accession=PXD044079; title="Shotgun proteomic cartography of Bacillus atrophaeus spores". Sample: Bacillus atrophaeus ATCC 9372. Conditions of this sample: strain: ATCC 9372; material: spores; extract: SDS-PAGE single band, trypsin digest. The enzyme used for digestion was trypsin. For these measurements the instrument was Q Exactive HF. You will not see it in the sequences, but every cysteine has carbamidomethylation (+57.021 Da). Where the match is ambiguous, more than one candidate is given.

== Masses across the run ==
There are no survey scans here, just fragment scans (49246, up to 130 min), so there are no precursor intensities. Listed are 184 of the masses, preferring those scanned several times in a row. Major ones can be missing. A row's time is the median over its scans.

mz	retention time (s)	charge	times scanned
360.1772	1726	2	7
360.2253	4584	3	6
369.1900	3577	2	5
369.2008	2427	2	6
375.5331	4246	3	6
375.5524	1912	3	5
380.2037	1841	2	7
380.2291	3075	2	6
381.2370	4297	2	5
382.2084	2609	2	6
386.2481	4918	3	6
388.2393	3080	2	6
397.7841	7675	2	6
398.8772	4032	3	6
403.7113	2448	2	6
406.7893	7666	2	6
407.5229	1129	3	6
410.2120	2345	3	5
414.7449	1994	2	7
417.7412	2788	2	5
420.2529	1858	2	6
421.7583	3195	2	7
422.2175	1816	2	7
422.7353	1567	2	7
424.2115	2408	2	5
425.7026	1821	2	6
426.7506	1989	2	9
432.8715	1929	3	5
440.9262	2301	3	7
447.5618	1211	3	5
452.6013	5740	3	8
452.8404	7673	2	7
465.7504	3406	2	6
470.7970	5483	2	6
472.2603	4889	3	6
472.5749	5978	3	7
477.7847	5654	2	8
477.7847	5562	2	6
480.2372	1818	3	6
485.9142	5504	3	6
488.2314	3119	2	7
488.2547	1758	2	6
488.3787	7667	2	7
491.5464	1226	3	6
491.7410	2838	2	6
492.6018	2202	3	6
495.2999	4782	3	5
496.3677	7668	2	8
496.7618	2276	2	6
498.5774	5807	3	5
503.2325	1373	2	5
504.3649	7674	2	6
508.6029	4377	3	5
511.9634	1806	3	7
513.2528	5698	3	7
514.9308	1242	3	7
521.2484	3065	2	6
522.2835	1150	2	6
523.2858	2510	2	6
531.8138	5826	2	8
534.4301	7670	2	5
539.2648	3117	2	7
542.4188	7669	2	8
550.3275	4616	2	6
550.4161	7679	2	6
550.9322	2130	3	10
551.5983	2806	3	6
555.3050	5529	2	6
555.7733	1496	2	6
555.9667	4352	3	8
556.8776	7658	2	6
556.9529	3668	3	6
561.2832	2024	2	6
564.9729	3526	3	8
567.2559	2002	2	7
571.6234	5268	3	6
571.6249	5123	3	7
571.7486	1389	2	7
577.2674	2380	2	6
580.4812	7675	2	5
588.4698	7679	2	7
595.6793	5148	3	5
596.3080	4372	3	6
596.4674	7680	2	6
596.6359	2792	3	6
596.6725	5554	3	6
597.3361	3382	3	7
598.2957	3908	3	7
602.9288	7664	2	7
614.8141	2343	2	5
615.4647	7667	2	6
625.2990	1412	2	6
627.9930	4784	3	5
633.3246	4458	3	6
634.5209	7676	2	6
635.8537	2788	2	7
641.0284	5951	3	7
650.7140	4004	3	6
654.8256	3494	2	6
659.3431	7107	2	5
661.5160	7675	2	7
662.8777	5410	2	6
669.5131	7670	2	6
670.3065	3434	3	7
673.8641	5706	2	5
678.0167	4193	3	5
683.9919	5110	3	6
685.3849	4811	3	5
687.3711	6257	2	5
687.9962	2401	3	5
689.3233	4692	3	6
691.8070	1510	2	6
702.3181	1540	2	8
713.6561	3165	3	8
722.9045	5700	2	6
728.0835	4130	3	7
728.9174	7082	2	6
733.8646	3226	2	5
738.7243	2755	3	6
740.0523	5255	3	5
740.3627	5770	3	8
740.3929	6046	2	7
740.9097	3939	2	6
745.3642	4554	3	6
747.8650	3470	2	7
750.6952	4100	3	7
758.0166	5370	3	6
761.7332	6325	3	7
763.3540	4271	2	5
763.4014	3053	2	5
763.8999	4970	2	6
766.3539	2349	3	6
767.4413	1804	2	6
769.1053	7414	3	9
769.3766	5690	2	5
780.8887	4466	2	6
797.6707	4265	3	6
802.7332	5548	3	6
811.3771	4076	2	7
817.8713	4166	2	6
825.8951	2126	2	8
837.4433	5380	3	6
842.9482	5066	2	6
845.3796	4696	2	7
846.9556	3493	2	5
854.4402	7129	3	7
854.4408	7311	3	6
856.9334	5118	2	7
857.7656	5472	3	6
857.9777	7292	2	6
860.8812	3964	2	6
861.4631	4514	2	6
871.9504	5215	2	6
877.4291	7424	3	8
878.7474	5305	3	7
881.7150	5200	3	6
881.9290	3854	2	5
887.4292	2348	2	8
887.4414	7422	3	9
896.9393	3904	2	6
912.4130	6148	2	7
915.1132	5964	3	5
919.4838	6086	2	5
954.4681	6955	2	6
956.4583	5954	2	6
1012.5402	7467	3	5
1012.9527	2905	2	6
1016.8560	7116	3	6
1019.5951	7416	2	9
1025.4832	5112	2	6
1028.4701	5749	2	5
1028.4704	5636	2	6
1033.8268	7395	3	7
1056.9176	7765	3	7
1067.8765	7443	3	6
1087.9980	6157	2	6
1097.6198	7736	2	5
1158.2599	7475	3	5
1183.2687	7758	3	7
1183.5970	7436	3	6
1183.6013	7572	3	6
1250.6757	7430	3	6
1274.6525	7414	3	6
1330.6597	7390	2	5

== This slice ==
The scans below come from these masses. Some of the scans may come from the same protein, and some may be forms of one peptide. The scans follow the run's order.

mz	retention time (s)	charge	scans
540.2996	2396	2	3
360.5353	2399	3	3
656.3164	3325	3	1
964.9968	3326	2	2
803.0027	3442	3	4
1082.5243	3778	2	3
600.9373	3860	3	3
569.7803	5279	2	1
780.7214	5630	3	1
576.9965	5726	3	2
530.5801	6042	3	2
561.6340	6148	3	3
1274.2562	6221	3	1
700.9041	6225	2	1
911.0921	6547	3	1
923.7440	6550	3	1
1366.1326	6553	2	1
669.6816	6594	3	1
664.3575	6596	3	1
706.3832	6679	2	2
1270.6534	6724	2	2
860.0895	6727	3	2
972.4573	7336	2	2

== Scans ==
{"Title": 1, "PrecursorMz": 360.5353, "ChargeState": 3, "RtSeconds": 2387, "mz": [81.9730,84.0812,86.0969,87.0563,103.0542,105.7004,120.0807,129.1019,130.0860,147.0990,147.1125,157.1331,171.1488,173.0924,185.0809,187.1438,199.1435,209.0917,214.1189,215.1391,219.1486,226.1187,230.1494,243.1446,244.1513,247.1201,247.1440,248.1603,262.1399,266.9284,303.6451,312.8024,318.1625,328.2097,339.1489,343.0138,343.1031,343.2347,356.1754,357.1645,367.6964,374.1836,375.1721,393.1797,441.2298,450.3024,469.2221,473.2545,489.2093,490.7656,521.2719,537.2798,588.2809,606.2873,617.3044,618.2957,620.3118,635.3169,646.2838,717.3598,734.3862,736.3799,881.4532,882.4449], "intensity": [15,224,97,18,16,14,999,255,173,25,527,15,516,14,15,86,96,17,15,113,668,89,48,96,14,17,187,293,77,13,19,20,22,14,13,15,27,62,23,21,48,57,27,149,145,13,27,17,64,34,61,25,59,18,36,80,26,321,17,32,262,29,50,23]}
Match: VVFVNKMDK
Reliability: confident, 99%
Lower-ranked matches: none
Interpreted peaks:
- 84.0812: imm(K-NH3)
- 87.0563: imm(N)
- 120.0807: imm(F)
- 129.1019: y1-H2O
- 130.0860: y1-NH3
- 147.1125: y1
- 171.1488: a2
- 199.1435: b2
- 214.1189: internal VN
- 219.1486: internal VF-CO
- 243.1446: internal NK
- 247.1440: internal VF
- 262.1399: y2
- 318.1625: y5++
- 367.6964: y6++
- 374.1836: internal NKM
- 375.1721: y3-H2O
- 393.1797: y3
- 441.2298: y7++
- 473.2545: internal VNKM
- 489.2093: internal NKMD
- 490.7656: y8++
- 521.2719: y4
- 617.3044: y5-H2O
- 618.2957: y5-NH3
- 635.3169: y5
- 717.3598: y6-NH3
- 734.3862: y6
- 881.4532: y7

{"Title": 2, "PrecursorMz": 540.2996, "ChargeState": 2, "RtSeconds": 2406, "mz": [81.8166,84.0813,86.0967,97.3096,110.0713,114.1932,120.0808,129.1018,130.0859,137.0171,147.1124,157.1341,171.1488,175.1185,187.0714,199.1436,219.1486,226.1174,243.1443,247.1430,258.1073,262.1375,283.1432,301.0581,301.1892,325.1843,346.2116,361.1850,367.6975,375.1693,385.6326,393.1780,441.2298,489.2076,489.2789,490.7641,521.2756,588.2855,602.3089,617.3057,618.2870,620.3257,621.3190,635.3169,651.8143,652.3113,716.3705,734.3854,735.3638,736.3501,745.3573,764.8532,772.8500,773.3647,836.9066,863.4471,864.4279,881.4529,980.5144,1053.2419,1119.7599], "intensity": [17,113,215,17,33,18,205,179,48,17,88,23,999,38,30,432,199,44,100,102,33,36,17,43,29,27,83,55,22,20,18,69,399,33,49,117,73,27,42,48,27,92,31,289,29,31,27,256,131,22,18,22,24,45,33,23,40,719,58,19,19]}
The same neutral mass as scan 1, in a different charge state and at about the same time. The peaks in common include scan 1's y3, y4, y5, y6, y6++, y7, y7++ and y8++.
Match: VVFVNKMDK
Reliability: confident, 99%
Lower-ranked matches: none
Interpreted peaks:
- 84.0813: imm(K-NH3)
- 120.0808: imm(F)
- 129.1018: y1-H2O
- 130.0859: y1-NH3
- 147.1124: y1
- 171.1488: a2
- 199.1436: b2
- 219.1486: internal VF-CO
- 243.1443: internal NK
- 247.1430: internal VF
- 262.1375: y2
- 346.2116: b3
- 361.1850: internal FVN
- 367.6975: y6++
- 375.1693: y3-H2O
- 393.1780: y3
- 441.2298: y7++
- 489.2076: internal NKMD
- 489.2789: internal FVNK
- 490.7641: y8++
- 521.2756: y4
- 617.3057: y5-H2O
- 618.2870: y5-NH3
- 635.3169: y5
- 716.3705: y6-H2O
- 734.3854: y6
- 863.4471: y7-H2O
- 864.4279: y7-NH3
- 881.4529: y7
- 980.5144: y8

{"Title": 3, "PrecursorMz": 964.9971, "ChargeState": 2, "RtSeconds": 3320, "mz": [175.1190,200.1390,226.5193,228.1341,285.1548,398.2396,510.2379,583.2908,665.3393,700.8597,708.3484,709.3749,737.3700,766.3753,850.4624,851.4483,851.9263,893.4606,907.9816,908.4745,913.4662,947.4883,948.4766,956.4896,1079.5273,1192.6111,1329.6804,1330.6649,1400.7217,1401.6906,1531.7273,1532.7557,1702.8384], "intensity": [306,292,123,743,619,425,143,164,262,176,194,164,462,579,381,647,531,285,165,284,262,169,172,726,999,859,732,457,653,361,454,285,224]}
Match: NIGIMAHIDAGKTTTTER
Reliability: confident, 99%
Lower-ranked matches: none
Interpreted peaks:
- 175.1190: y1
- 200.1390: a2
- 228.1341: b2
- 285.1548: b3
- 398.2396: b4
- 583.2908: b6-NH3
- 665.3393: y12++
- 700.8597: y13++
- 708.3484: y6
- 709.3749: a7
- 737.3700: b7
- 766.3753: y14++
- 850.4624: b8
- 851.4483: y16++
- 893.4606: y8
- 907.9816: y17++
- 947.4883: b9-H2O
- 948.4766: b9-NH3
- 956.4896: parent-NH3++
- 1079.5273: y10
- 1192.6111: y11
- 1329.6804: y12
- 1400.7217: y13
- 1531.7273: y14

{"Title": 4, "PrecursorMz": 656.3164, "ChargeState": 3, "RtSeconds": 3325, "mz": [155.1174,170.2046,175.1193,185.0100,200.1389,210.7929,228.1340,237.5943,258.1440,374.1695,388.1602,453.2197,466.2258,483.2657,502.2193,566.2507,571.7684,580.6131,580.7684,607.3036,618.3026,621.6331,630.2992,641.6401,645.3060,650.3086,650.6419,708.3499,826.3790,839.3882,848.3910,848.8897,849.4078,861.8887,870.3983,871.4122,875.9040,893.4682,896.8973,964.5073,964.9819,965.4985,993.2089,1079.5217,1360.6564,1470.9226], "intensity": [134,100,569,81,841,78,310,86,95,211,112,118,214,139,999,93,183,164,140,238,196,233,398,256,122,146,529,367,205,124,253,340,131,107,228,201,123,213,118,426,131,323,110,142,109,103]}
Match: no peptide assigned

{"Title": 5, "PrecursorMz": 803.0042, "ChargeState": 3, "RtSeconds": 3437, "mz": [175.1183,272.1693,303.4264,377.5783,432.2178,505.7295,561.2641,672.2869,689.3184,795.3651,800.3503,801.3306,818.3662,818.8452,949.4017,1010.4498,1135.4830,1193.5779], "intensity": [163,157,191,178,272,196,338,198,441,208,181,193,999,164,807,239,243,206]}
Match: IGETHEGASQM(ox)DWMEQEQER
Reliability: fairly confident, 90%
Lower-ranked matches: none
Interpreted peaks:
- 175.1183: y1
- 432.2178: y3
- 505.7295: b10++
- 561.2641: y4
- 672.2869: y5-NH3
- 689.3184: y5
- 795.3651: b8
- 800.3503: y6-H2O
- 801.3306: y6-NH3
- 818.3662: y6
- 949.4017: y7
- 1010.4498: b10
- 1135.4830: y8

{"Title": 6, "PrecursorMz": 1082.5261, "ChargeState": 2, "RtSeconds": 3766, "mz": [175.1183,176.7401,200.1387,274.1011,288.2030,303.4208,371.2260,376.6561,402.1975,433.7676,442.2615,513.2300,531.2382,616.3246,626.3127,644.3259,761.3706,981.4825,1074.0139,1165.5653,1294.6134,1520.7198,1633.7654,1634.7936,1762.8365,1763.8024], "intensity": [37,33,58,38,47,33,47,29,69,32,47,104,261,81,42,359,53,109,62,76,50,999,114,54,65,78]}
Match: SDAKEIPEEYKEQAEELR
Reliability: confident, 99%
Lower-ranked matches: none
Interpreted peaks:
- 175.1183: y1
- 200.1387: internal AK
- 274.1011: b3
- 288.2030: y2
- 371.2260: internal KEI
- 402.1975: b4
- 442.2615: internal AKEI
- 513.2300: b5-H2O
- 531.2382: b5
- 616.3246: a6
- 626.3127: b6-H2O
- 644.3259: b6
- 981.4825: y16++
- 1074.0139: parent-NH3++
- 1165.5653: y9
- 1294.6134: y10
- 1520.7198: y12
- 1762.8365: y14

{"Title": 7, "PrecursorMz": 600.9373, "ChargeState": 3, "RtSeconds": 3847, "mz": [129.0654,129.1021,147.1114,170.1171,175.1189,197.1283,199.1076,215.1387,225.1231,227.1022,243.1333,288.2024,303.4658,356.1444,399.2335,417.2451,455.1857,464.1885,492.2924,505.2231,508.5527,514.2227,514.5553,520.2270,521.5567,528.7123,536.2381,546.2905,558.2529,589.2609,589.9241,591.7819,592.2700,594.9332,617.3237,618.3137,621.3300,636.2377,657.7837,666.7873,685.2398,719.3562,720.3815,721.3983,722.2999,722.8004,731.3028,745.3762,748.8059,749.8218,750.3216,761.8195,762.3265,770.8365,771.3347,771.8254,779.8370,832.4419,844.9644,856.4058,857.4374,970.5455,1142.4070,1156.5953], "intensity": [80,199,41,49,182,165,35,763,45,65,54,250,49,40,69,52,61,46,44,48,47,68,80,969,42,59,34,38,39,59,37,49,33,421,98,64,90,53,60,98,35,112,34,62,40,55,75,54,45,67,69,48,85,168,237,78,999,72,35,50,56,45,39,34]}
Match: EIPEEYKEQAEELR with a calcium ion in place of two protons (+37.947 Da); the site is not settled
Reliability: fairly confident, 90%
Lower-ranked matches: none
Interpreted peaks:
- 175.1189: y1
- 199.1076: internal PE-CO
- 215.1387: a2
- 225.1231: b2-H2O
- 227.1022: internal PE
- 243.1333: b2
- 288.2024: y2
- 399.2335: y3-H2O
- 417.2451: y3
- 455.1857: b7-H2O++
- 464.1885: b7++
- 520.2270: y12+++
- 528.7123: b8++
- 546.2905: y4
- 594.9332: parent-H2O+++
- 617.3237: y5
- 657.7837: y10-H2O++
- 666.7873: y10++
- 722.2999: y11-H2O++
- 722.8004: y11-NH3++
- 731.3028: y11++
- 745.3762: y6
- 770.8365: y12-H2O++
- 771.3347: y12-H2O++ iso1
- 779.8370: y12++
- 856.4058: y7-H2O

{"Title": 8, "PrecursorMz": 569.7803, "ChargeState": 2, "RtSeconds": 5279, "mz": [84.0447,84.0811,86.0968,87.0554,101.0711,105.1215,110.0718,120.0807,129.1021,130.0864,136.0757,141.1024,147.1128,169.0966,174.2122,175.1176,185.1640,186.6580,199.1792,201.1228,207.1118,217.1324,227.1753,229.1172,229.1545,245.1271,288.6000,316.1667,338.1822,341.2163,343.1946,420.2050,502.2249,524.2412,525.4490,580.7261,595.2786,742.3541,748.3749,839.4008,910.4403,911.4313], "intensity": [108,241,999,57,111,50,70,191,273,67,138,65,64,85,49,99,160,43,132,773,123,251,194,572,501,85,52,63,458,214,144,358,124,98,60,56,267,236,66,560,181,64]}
Match: DIAPFAADYR
Reliability: confident, 99%
Lower-ranked matches: none
Interpreted peaks:
- 86.0968: imm(L/I)
- 120.0807: imm(F)
- 136.0757: imm(Y)
- 141.1024: internal AP-CO
- 169.0966: internal AP
- 175.1176: y1
- 201.1228: a2
- 217.1324: internal PF-CO
- 229.1172: b2
- 245.1271: internal PF
- 316.1667: internal APF
- 338.1822: y2
- 420.2050: y7++
- 502.2249: internal PFAAD
- 524.2412: y4
- 595.2786: y5
- 742.3541: y6
- 839.4008: y7
- 910.4403: y8

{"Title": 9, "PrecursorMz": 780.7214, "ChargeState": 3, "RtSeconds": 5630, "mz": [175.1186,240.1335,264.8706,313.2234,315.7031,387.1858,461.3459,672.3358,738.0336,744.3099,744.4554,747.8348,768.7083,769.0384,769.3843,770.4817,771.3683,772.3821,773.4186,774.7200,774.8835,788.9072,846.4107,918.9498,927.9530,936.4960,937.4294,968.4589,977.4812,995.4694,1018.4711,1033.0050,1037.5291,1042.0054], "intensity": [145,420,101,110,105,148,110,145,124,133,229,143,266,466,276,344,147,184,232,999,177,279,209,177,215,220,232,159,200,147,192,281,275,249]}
Match: EKEVYDGAVPSGNSVAAVQLLR plus a calcium ion in place of two protons (+37.947 Da), site not determined
Reliability: tentative, 40%
Lower-ranked matches: none
Interpreted peaks:
- 175.1186: y1
- 240.1335: b2-H2O
- 387.1858: b3
- 770.4817: y7
- 774.7200: parent-H2O+++
- 846.4107: y17++
- 918.9498: y18-H2O++
- 927.9530: y18++
- 977.4812: y19++
- 1018.4711: b20-NH3++
- 1033.0050: y20-H2O++
- 1042.0054: y20++

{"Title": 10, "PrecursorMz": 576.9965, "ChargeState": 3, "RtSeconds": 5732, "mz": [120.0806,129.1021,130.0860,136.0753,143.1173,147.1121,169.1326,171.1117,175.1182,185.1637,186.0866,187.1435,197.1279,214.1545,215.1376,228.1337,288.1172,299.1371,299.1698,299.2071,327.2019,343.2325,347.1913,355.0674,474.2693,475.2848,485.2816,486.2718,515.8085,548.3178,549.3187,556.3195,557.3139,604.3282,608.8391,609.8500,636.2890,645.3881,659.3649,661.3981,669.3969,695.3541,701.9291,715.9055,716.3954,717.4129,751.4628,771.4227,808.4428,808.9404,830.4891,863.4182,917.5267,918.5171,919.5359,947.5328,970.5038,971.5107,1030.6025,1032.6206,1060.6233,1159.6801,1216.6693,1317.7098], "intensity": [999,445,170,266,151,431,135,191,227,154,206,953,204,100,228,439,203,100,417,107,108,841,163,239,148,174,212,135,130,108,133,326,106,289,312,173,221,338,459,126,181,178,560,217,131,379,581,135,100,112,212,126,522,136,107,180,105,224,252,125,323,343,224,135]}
Match: LGQLTGELSLIEKAEK
Reliability: confident, 99%
Lower-ranked matches: none
Interpreted peaks:
- 129.1021: y1-H2O
- 130.0860: y1-NH3
- 143.1173: a2
- 147.1121: y1
- 171.1117: b2
- 288.1172: internal TGE
- 299.1698: b3
- 347.1913: y3
- 475.2848: y4
- 515.8085: y9++
- 604.3282: y5
- 608.8391: y11++
- 659.3649: y12++
- 715.9055: y13++
- 717.4129: y6
- 771.4227: y14-NH3++
- 808.4428: y15++
- 808.9404: y15++ iso1
- 830.4891: y7
- 917.5267: y8
- 1030.6025: y9
- 1216.6693: y11
- 1317.7098: y12

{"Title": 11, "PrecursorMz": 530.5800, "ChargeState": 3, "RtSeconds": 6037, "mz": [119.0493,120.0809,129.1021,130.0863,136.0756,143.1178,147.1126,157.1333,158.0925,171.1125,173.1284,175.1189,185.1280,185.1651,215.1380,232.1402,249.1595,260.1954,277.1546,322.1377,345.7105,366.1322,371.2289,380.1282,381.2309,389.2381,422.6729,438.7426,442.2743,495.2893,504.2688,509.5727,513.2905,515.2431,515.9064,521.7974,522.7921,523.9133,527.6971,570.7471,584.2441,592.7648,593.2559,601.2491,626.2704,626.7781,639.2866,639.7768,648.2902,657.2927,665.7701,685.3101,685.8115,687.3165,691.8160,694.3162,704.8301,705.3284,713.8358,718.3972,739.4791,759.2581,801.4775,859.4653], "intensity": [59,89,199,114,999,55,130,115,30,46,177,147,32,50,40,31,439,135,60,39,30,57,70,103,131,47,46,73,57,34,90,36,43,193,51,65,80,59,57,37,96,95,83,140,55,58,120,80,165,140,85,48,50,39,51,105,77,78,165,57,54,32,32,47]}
Match: YLEGEEITIDELK plus a calcium ion in place of two protons (+37.947 Da), site not determined
Reliability: fairly confident, 90%
Lower-ranked matches: none
Interpreted peaks:
- 129.1021: y1-H2O
- 130.0863: y1-NH3
- 136.0756: imm(Y)
- 147.1126: y1
- 215.1380: internal IT
- 249.1595: a2
- 260.1954: y2
- 277.1546: b2
- 371.2289: y3-H2O
- 389.2381: y3
- 504.2688: y4
- 592.7648: y10++
- 648.2902: y11-H2O++
- 657.2927: y11++
- 704.8301: y12-H2O++
- 705.3284: y12-NH3++
- 713.8358: y12++
- 718.3972: y6
- 759.2581: b6

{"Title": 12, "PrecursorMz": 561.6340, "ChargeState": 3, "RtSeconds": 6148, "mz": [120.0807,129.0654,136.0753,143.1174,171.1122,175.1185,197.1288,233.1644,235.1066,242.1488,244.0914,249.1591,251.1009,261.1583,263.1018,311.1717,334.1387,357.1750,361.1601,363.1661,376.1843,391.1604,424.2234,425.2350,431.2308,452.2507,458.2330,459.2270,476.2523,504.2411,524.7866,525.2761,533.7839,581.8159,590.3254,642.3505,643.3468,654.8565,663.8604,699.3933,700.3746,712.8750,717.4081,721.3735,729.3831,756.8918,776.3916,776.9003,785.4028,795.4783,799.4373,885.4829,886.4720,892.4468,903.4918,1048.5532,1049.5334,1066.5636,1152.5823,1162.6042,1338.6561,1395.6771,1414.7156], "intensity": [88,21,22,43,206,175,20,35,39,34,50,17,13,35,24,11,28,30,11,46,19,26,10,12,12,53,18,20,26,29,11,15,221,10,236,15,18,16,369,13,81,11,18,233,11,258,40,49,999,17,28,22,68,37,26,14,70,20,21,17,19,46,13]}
Match: IGADFLYSVGTLRDR
Reliability: confident, 99%
Lower-ranked matches: none
Interpreted peaks:
- 120.0807: imm(F)
- 129.0654: internal GA
- 136.0753: imm(Y)
- 143.1174: a2
- 171.1122: b2
- 175.1185: y1
- 233.1644: internal FL-CO
- 235.1066: internal DF-CO
- 242.1488: b3
- 244.0914: internal GAD
- 251.1009: internal YS
- 261.1583: internal FL
- 263.1018: internal DF
- 334.1387: internal ADF
- 357.1750: b4
- 376.1843: internal DFL
- 391.1604: internal GADF
- 424.2234: internal FLY
- 452.2507: y8++
- 476.2523: a5
- 504.2411: b5
- 525.2761: y9-NH3++
- 533.7839: y9++
- 581.8159: y10-NH3++
- 590.3254: y10++
- 643.3468: y5-NH3
- 654.8565: y11-H2O++
- 663.8604: y11++
- 699.3933: y6-H2O
- 700.3746: y6-NH3
- 721.3735: y12++
- 756.8918: y13++
- 776.3916: y14-H2O++
- 776.9003: y14-H2O++ iso1
- 785.4028: y14++
- 799.4373: y7-NH3
- 885.4829: y8-H2O
- 886.4720: y8-NH3
- 903.4918: y8
- 1048.5532: y9-H2O
- 1049.5334: y9-NH3
- 1066.5636: y9

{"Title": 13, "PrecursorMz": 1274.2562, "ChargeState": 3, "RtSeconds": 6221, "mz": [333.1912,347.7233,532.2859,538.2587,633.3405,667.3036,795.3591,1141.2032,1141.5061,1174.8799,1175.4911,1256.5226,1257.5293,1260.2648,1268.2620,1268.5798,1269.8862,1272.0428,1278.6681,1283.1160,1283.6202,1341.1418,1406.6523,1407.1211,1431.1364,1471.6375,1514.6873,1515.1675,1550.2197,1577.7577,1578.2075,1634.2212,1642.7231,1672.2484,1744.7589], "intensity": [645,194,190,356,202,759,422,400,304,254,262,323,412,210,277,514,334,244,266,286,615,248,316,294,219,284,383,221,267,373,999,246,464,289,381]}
Match: IGETHEGASQMDWMEQEQERGITITSAATTAQWK
Reliability: fairly confident, 90%
Lower-ranked matches: none
Interpreted peaks:
- 333.1912: y2
- 532.2859: y4
- 538.2587: b5
- 633.3405: y5
- 667.3036: b6
- 795.3591: b8
- 1141.5061: b11
- 1256.5226: b12
- 1257.5293: b12 iso1
- 1268.2620: parent-H2O+++
- 1268.5798: parent-NH3+++
- 1272.0428: b22++
- 1278.6681: y12
- 1283.1160: y22++
- 1283.6202: y22++ iso1
- 1577.7577: y28++
- 1672.2484: b31-NH3++
- 1744.7589: b32++

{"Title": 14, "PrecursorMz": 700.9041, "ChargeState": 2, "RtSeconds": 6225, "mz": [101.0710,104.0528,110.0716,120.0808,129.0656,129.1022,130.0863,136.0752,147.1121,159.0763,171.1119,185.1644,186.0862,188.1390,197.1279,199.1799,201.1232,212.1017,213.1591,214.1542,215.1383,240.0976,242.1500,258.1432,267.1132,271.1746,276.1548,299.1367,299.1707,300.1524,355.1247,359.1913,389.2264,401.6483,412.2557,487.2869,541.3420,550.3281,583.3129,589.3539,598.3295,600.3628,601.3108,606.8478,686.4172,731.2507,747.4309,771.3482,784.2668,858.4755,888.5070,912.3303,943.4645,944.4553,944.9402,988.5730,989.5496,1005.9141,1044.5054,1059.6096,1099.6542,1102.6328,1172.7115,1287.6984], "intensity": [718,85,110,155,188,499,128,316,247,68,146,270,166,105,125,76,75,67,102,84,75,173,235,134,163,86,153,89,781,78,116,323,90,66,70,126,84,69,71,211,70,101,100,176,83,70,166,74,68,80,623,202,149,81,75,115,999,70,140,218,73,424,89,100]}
Against scan 10, the neutral mass is about 328.17 Da lighter. The peaks in common include scan 10's b2, b3 and y1. Moved by the same mass: that scan's y5 to 276.1548 (y2 here), y8 to 589.3539 (y5 here), y11 to 888.5070 (y8 here), y12 to 989.5496 (y9 here).
Match: LGQLTGELSLIEK
Reliability: confident, 99%
Lower-ranked matches: none
Interpreted peaks:
- 101.0710: imm(Q)
- 129.1022: y1-H2O
- 130.0863: y1-NH3
- 147.1121: y1
- 171.1119: b2
- 258.1432: y2-H2O
- 271.1746: a3
- 276.1548: y2
- 299.1707: b3
- 300.1524: internal GEL
- 412.2557: b4
- 589.3539: y5
- 606.8478: y11-H2O++
- 888.5070: y8
- 989.5496: y9
- 1102.6328: y10

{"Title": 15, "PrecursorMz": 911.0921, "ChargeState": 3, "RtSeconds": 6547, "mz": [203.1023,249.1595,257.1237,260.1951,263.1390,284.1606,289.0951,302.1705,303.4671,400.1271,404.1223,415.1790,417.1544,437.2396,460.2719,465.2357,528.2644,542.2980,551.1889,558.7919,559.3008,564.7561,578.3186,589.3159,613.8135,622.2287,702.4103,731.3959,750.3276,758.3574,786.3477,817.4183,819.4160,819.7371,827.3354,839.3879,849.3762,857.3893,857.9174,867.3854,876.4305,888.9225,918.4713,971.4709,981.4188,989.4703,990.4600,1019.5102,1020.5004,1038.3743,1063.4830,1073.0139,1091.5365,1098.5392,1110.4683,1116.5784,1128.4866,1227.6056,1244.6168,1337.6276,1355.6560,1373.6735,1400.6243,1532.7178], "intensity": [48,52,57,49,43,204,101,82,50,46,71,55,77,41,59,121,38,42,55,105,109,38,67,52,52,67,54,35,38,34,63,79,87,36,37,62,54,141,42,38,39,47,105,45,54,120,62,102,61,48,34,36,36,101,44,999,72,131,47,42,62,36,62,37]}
Match: TTVYICENFACQQPTTDIEEAIK
Reliability: confident, 99%
Lower-ranked matches: none
Interpreted peaks:
- 203.1023: b2
- 257.1237: internal QQ
- 260.1951: y2
- 263.1390: internal VY
- 284.1606: b3-H2O
- 289.0951: internal CQ
- 302.1705: b3
- 404.1223: internal CEN
- 415.1790: internal PTTD
- 417.1544: internal CQQ
- 437.2396: a4
- 460.2719: y4
- 465.2357: b4
- 528.2644: internal PTTDI
- 551.1889: internal CENF
- 558.7919: y10++
- 578.3186: b5
- 589.3159: y5
- 613.8135: y11-H2O++
- 702.4103: y6
- 758.3574: y13-NH3++
- 817.4183: y7
- 839.3879: a7
- 849.3762: b7-H2O
- 867.3854: b7
- 918.4713: y8
- 981.4188: b8
- 1019.5102: y9
- 1098.5392: y10-H2O
- 1110.4683: b9-H2O
- 1116.5784: y10
- 1128.4866: b9
- 1227.6056: y11-NH3
- 1244.6168: y11
- 1355.6560: y12-NH3
- 1532.7178: y13

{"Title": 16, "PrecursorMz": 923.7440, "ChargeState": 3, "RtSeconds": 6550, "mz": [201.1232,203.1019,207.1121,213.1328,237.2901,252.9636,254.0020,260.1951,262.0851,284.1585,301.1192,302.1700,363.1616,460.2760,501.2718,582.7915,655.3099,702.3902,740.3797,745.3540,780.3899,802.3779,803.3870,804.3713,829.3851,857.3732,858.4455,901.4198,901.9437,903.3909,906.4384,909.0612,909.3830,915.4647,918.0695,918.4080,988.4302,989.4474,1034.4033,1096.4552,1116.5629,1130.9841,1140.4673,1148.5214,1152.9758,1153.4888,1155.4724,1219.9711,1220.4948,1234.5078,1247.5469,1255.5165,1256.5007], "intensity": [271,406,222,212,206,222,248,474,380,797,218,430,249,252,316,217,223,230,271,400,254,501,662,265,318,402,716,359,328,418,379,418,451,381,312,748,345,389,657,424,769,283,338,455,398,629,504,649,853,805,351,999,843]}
Match: TTVYICENFACQQPTTDIEEAIK with a potassium ion in place of a proton (+37.956 Da) (unlocalised)
Reliability: tentative, 40%
Lower-ranked matches: none
Interpreted peaks:
- 203.1019: b2
- 260.1951: y2
- 284.1585: b3-H2O
- 302.1700: b3
- 460.2760: y4
- 702.3902: y6
- 802.3779: y14++
- 918.0695: parent-NH3+++
- 918.4080: parent-NH3+++ iso1
- 1096.4552: y18++
- 1116.5629: y10
- 1152.9758: y19++
- 1234.5078: y20++

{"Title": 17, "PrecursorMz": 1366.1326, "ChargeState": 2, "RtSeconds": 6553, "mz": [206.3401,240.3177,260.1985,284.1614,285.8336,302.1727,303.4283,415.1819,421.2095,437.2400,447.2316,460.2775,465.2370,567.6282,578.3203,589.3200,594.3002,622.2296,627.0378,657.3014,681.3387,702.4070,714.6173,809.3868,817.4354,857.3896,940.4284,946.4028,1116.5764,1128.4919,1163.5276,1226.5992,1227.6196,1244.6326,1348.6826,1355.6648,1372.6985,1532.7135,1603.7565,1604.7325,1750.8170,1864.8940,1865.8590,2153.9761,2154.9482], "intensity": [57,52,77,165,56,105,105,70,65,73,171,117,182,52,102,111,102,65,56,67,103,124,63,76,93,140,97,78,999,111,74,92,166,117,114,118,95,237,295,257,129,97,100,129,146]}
Same neutral mass as scan 15, at another charge and at about the same time. Recurring here: that scan's y2, y4, y5, y6, y7, y10, y11 and y13.
Match: TTVYICENFACQQPTTDIEEAIK
Reliability: confident, 99%
Lower-ranked matches: none
Interpreted peaks:
- 260.1985: y2
- 284.1614: b3-H2O
- 302.1727: b3
- 415.1819: internal PTTD
- 437.2400: a4
- 447.2316: b4-H2O
- 460.2775: y4
- 465.2370: b4
- 578.3203: b5
- 589.3200: y5
- 702.4070: y6
- 817.4354: y7
- 1116.5764: y10
- 1128.4919: b9
- 1227.6196: y11-NH3
- 1244.6326: y11
- 1355.6648: y12-NH3
- 1372.6985: y12
- 1532.7135: y13
- 1603.7565: y14
- 1750.8170: y15
- 1864.8940: y16
- 2153.9761: y18

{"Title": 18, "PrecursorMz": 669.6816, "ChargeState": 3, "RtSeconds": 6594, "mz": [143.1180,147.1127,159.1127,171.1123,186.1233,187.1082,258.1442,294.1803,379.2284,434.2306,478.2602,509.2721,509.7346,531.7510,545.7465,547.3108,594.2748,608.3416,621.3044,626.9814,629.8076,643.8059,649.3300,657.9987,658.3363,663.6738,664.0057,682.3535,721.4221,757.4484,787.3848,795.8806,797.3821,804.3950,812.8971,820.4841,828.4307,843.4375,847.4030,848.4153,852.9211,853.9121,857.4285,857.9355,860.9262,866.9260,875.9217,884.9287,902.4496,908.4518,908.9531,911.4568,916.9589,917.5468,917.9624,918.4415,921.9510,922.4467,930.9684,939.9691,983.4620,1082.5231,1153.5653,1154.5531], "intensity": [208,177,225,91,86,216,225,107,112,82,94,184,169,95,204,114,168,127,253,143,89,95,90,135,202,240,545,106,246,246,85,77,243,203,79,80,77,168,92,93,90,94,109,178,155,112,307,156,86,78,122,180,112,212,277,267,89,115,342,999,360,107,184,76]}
Match: KGTLNVEFYPVLVGSAFK with a calcium ion in place of two protons (+37.947 Da); the site is not settled
Reliability: fairly confident, 90%
Lower-ranked matches: none
Interpreted peaks:
- 147.1127: y1
- 186.1233: b2
- 294.1803: y2
- 509.2721: y5
- 545.7465: b9++
- 594.2748: b10++
- 608.3416: y6
- 626.9814: y17+++
- 643.8059: b11++
- 663.6738: parent-H2O+++
- 664.0057: parent-NH3+++
- 721.4221: y7
- 795.8806: y14-NH3++
- 804.3950: y14++
- 812.8971: b15-H2O++
- 820.4841: y8
- 848.4153: b16-H2O++
- 857.4285: b16++
- 857.9355: b16++ iso1
- 860.9262: y15++
- 902.4496: y16-H2O++
- 911.4568: y16++
- 917.5468: y9
- 921.9510: b17-H2O++
- 922.4467: b17-NH3++
- 930.9684: b17++
- 939.9691: y17++

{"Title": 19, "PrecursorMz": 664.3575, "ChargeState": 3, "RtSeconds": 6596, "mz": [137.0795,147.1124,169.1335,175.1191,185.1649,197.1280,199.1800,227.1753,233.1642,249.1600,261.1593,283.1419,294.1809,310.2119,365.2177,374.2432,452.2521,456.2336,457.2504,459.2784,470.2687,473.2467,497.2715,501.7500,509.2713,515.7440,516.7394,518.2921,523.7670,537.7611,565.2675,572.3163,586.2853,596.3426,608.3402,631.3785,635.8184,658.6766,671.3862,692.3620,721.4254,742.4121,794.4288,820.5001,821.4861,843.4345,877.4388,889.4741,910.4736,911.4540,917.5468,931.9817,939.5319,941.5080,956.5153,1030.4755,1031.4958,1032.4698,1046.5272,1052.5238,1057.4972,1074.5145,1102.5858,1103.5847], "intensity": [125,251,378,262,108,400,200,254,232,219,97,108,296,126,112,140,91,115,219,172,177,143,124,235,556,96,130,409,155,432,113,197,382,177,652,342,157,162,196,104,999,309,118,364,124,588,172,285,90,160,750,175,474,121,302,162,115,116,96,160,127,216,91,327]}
Relative to scan 18, this peptide measures about 15.97 Da lighter. Shared peaks include that scan's y1, y2, y5, y6, y7, y8 and y9. Shifted by that mass, divided by the ion's charge: that scan's b9++ to 537.7611, b10++ to 586.2853, b11++ to 635.8184, y17++ to 931.9817.
Match: KGTLNVEFYPVLVGSAFK and a sodium ion in place of a proton (+21.982 Da), position not fixed by the fragments
Reliability: fairly confident, 90%
Lower-ranked matches: none
Interpreted peaks:
- 147.1124: y1
- 169.1335: internal PV-CO
- 197.1280: internal PV
- 294.1809: y2
- 310.2119: internal PVL
- 365.2177: y3
- 452.2521: y4
- 456.2336: b8++
- 459.2784: y9++
- 497.2715: b5-NH3
- 509.2713: y5
- 537.7611: b9++
- 586.2853: b10++
- 596.3426: b6-NH3
- 608.3402: y6
- 635.8184: b11++
- 658.6766: parent-NH3+++
- 692.3620: b12++
- 721.4254: y7
- 820.5001: y8
- 911.4540: b8
- 917.5468: y9
- 931.9817: y17++
- 1046.5272: a9
- 1057.4972: b9-NH3
- 1074.5145: b9

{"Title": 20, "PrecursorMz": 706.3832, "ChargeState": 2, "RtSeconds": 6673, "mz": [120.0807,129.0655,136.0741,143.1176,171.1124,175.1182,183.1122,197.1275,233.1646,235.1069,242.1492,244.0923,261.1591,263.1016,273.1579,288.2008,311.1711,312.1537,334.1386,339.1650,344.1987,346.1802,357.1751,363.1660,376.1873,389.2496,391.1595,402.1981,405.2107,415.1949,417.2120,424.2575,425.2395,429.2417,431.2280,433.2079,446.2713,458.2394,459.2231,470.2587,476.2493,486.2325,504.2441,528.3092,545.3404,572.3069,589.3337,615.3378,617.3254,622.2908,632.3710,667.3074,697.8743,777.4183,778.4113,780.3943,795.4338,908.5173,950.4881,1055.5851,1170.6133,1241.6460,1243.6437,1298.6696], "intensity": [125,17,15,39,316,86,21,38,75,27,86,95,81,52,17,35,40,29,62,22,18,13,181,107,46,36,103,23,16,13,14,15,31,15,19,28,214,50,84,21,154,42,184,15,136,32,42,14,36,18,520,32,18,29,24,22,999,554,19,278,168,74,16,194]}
Against scan 12, this peptide measures about 271.13 Da lighter. Recurring here: that scan's b2, b3, b4, b5 and y1. Moved by the same mass: that scan's y8 to 632.3710 (y6 here), y9 to 795.4338 (y7 here).
Match: IGADFLYSVGTLR
Reliability: confident, 99%
Lower-ranked matches: none
Interpreted peaks:
- 120.0807: imm(F)
- 129.0655: internal GA
- 136.0741: imm(Y)
- 143.1176: a2
- 171.1124: b2
- 175.1182: y1
- 233.1646: internal FL-CO
- 235.1069: internal DF-CO
- 242.1492: b3
- 244.0923: internal GAD
- 261.1591: internal FL
- 263.1016: internal DF
- 288.2008: y2
- 334.1386: internal ADF
- 339.1650: b4-H2O
- 357.1751: b4
- 376.1873: internal DFL
- 389.2496: y3
- 391.1595: internal GADF
- 429.2417: y4-NH3
- 446.2713: y4
- 476.2493: a5
- 486.2325: b5-H2O
- 504.2441: b5
- 528.3092: y5-NH3
- 545.3404: y5
- 589.3337: a6
- 617.3254: b6
- 632.3710: y6
- 697.8743: parent-NH3++
- 777.4183: y7-H2O
- 778.4113: y7-NH3
- 780.3943: b7
- 795.4338: y7
- 908.5173: y8
- 1055.5851: y9
- 1170.6133: y10
- 1241.6460: y11
- 1298.6696: y12

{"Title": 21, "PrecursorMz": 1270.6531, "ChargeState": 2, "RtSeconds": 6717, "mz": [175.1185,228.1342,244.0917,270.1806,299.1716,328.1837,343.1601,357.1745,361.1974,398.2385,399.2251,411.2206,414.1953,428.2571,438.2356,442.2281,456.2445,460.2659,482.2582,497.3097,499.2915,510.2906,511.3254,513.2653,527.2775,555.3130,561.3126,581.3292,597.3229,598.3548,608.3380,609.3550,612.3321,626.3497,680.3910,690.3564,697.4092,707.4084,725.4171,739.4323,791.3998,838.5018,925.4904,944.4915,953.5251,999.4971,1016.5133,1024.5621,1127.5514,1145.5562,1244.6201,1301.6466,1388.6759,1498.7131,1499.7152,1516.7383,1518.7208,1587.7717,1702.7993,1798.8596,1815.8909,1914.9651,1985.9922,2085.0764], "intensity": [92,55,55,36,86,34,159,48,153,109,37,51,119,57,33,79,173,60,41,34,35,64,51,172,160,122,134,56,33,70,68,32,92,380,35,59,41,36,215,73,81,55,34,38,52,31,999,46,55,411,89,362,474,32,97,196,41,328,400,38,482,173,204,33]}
Match: VLDGAVAVLDAQSGVEPQTETVWR
Reliability: confident, 99%
Lower-ranked matches: none
Interpreted peaks:
- 175.1185: y1
- 228.1342: internal GAV
- 244.0917: internal DGA
- 270.1806: internal VAV
- 299.1716: internal GAVA
- 328.1837: b3
- 343.1601: internal DGAV
- 357.1745: internal LDGA
- 361.1974: y2
- 399.2251: internal AVLD
- 438.2356: b5-H2O
- 456.2445: b5
- 460.2659: y3
- 555.3130: b6
- 561.3126: y4
- 598.3548: a7
- 608.3380: b7-H2O
- 626.3497: b7
- 690.3564: y5
- 707.4084: b8-H2O
- 725.4171: b8
- 791.3998: y6
- 838.5018: b9
- 953.5251: b10
- 1016.5133: y8
- 1024.5621: b11
- 1127.5514: y9-H2O
- 1145.5562: y9
- 1244.6201: y10
- 1301.6466: y11
- 1388.6759: y12
- 1498.7131: y13-H2O
- 1499.7152: y13-NH3
- 1516.7383: y13
- 1587.7717: y14
- 1702.7993: y15
- 1798.8596: y16-NH3
- 1815.8909: y16
- 1914.9651: y17
- 1985.9922: y18

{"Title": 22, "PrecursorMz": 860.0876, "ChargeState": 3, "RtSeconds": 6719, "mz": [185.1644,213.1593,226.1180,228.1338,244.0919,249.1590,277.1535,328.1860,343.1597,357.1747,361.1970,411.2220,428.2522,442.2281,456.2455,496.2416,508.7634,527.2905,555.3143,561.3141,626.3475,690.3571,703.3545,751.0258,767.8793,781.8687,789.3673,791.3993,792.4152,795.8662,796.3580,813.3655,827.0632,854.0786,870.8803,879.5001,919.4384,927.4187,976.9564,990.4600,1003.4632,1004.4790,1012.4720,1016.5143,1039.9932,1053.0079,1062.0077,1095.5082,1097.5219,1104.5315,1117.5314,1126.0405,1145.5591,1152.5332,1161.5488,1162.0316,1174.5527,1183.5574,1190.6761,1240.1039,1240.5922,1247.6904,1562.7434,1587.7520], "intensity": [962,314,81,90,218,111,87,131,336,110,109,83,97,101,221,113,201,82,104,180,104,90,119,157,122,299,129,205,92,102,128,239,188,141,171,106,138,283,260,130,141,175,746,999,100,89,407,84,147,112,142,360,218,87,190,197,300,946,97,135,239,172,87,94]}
Against scan 21, this peptide measures about 37.95 Da heavier. Recurring here: scan 21's b6, b7, y2, y4, y5, y6, y8 and y9.
Match: VLDGAVAVLDAQSGVEPQTETVWR and a calcium ion in place of two protons (+37.947 Da), position not fixed by the fragments
Reliability: fairly confident, 90%
Lower-ranked matches: none
Interpreted peaks:
- 185.1644: a2
- 213.1593: b2
- 226.1180: internal PQ
- 228.1338: internal GAV
- 244.0919: internal DGA
- 328.1860: b3
- 343.1597: internal DGAV
- 357.1747: internal LDGA
- 361.1970: y2
- 428.2522: a5
- 456.2455: b5
- 508.7634: y8++
- 555.3143: b6
- 561.3141: y4
- 626.3475: b7
- 690.3571: y5
- 751.0258: y21+++
- 789.3673: y22+++
- 791.3993: y6
- 827.0632: y23+++
- 854.0786: parent-H2O+++
- 870.8803: y15++
- 927.4187: y16++
- 976.9564: y17++
- 1003.4632: y18-H2O++
- 1012.4720: y18++
- 1016.5143: y8
- 1053.0079: y19-H2O++
- 1062.0077: y19++
- 1097.5219: y20++
- 1117.5314: y21-NH3++
- 1126.0405: y21++
- 1145.5591: y9
- 1174.5527: y22-H2O++
- 1183.5574: y22++
- 1240.1039: y23++
- 1562.7434: b16

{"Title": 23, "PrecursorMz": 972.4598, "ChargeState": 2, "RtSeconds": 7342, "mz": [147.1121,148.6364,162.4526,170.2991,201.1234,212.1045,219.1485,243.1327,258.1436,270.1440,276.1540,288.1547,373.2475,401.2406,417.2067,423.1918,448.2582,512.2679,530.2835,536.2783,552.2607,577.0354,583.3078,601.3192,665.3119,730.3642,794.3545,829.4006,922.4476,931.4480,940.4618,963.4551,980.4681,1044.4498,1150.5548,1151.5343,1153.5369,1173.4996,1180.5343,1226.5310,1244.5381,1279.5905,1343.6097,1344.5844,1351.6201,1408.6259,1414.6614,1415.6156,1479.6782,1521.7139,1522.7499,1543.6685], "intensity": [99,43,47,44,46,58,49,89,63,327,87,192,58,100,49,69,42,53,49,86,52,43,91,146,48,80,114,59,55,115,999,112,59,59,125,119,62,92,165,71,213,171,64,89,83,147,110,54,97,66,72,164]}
Match: SSLIEAVAELDEELM(ox)EK, carrying a sodium ion in place of a proton (+21.982 Da) at an undetermined site
Reliability: fairly confident, 90%
Lower-ranked matches: none
Interpreted peaks:
- 147.1121: y1
- 201.1234: internal SL
- 243.1327: internal IE
- 258.1436: y2-H2O
- 270.1440: b3-H2O
- 276.1540: y2
- 288.1547: b3
- 401.2406: b4
- 423.1918: y3
- 512.2679: b5-H2O
- 530.2835: b5
- 536.2783: y4
- 583.3078: b6-H2O
- 601.3192: b6
- 665.3119: y5
- 730.3642: y6-CH4SO
- 794.3545: y6
- 940.4618: parent-CH4SO++
- 963.4551: parent-H2O++
- 1044.4498: y8
- 1150.5548: b11
- 1173.4996: y9
- 1180.5343: y10-CH4SO
- 1226.5310: y10-H2O
- 1244.5381: y10
- 1279.5905: b12
- 1343.6097: y11
- 1408.6259: b13
- 1414.6614: y12
- 1479.6782: y13-CH4SO
- 1521.7139: b14
- 1543.6685: y13

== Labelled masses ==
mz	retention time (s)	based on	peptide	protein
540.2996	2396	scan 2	VVFVNKMDK	fusA
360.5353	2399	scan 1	VVFVNKMDK	fusA
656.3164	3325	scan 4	not assigned	-
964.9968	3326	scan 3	NIGIMAHIDAGKTTTTER	fusA
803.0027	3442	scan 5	IGETHEGASQM(ox)DWMEQEQER	fusA
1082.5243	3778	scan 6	SDAKEIPEEYKEQAEELR	fusA
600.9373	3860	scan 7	EIPEEYKEQAEELR + a calcium ion in place of two protons (+37.947 Da) (site open)	fusA
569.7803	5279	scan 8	DIAPFAADYR	Spermatogenesis-associated protein 20-like TRX domain-containing protein (A0ABM5M3A2)
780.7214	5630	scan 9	EKEVYDGAVPSGNSVAAVQLLR + a calcium ion in place of two protons (+37.947 Da) (site open) (only a guess)	Spermatogenesis-associated protein 20-like TRX domain-containing protein (A0ABM5M3A2), if the peptide is right
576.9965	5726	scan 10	LGQLTGELSLIEKAEK	Spermatogenesis-associated protein 20-like TRX domain-containing protein (A0ABM5M3A2)
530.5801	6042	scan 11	YLEGEEITIDELK with a calcium ion in place of two protons (+37.947 Da); the site is not settled	fusA
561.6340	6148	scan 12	IGADFLYSVGTLRDR	fusA
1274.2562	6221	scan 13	IGETHEGASQMDWMEQEQERGITITSAATTAQWK	fusA
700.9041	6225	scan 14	LGQLTGELSLIEK	Spermatogenesis-associated protein 20-like TRX domain-containing protein (A0ABM5M3A2)
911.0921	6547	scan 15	TTVYICENFACQQPTTDIEEAIK	Spermatogenesis-associated protein 20-like TRX domain-containing protein (A0ABM5M3A2)
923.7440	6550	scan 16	TTVYICENFACQQPTTDIEEAIK, carrying a potassium ion in place of a proton (+37.956 Da) at an undetermined site (only a guess)	Spermatogenesis-associated protein 20-like TRX domain-containing protein (A0ABM5M3A2), if the peptide is right
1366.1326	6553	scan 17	TTVYICENFACQQPTTDIEEAIK	Spermatogenesis-associated protein 20-like TRX domain-containing protein (A0ABM5M3A2)
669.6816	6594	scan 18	KGTLNVEFYPVLVGSAFK and a calcium ion in place of two protons (+37.947 Da), position not fixed by the fragments	fusA
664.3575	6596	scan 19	KGTLNVEFYPVLVGSAFK, carrying a sodium ion in place of a proton (+21.982 Da) at an undetermined site	fusA
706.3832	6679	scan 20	IGADFLYSVGTLR	fusA
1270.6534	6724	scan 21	VLDGAVAVLDAQSGVEPQTETVWR	fusA
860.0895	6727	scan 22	VLDGAVAVLDAQSGVEPQTETVWR and a calcium ion in place of two protons (+37.947 Da), position not fixed by the fragments	fusA
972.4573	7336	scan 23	SSLIEAVAELDEELM(ox)EK plus a sodium ion in place of a proton (+21.982 Da), site not determined	fusA

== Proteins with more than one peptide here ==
- Scans 1, 2, 3, 5, 6, 7, 11, 12, 13, 18, 19, 20, 21, 22 and 23: 12 peptides of Elongation factor G (fusA, A0ABN3ZF15). These scans cover residues 12-29, 40-73, 98-121, 131-154, 194-241 and 246-263 of its 692 residues.
- Scans 8, 10, 14, 15 and 17: 4 peptides of Spermatogenesis-associated protein 20-like TRX domain-containing protein (BATR1942_18470, A0ABM5M3A2). These scans cover residues 557-572, 644-653 and 659-681 of its 687 residues. Scans 9 and 16 may belong here too.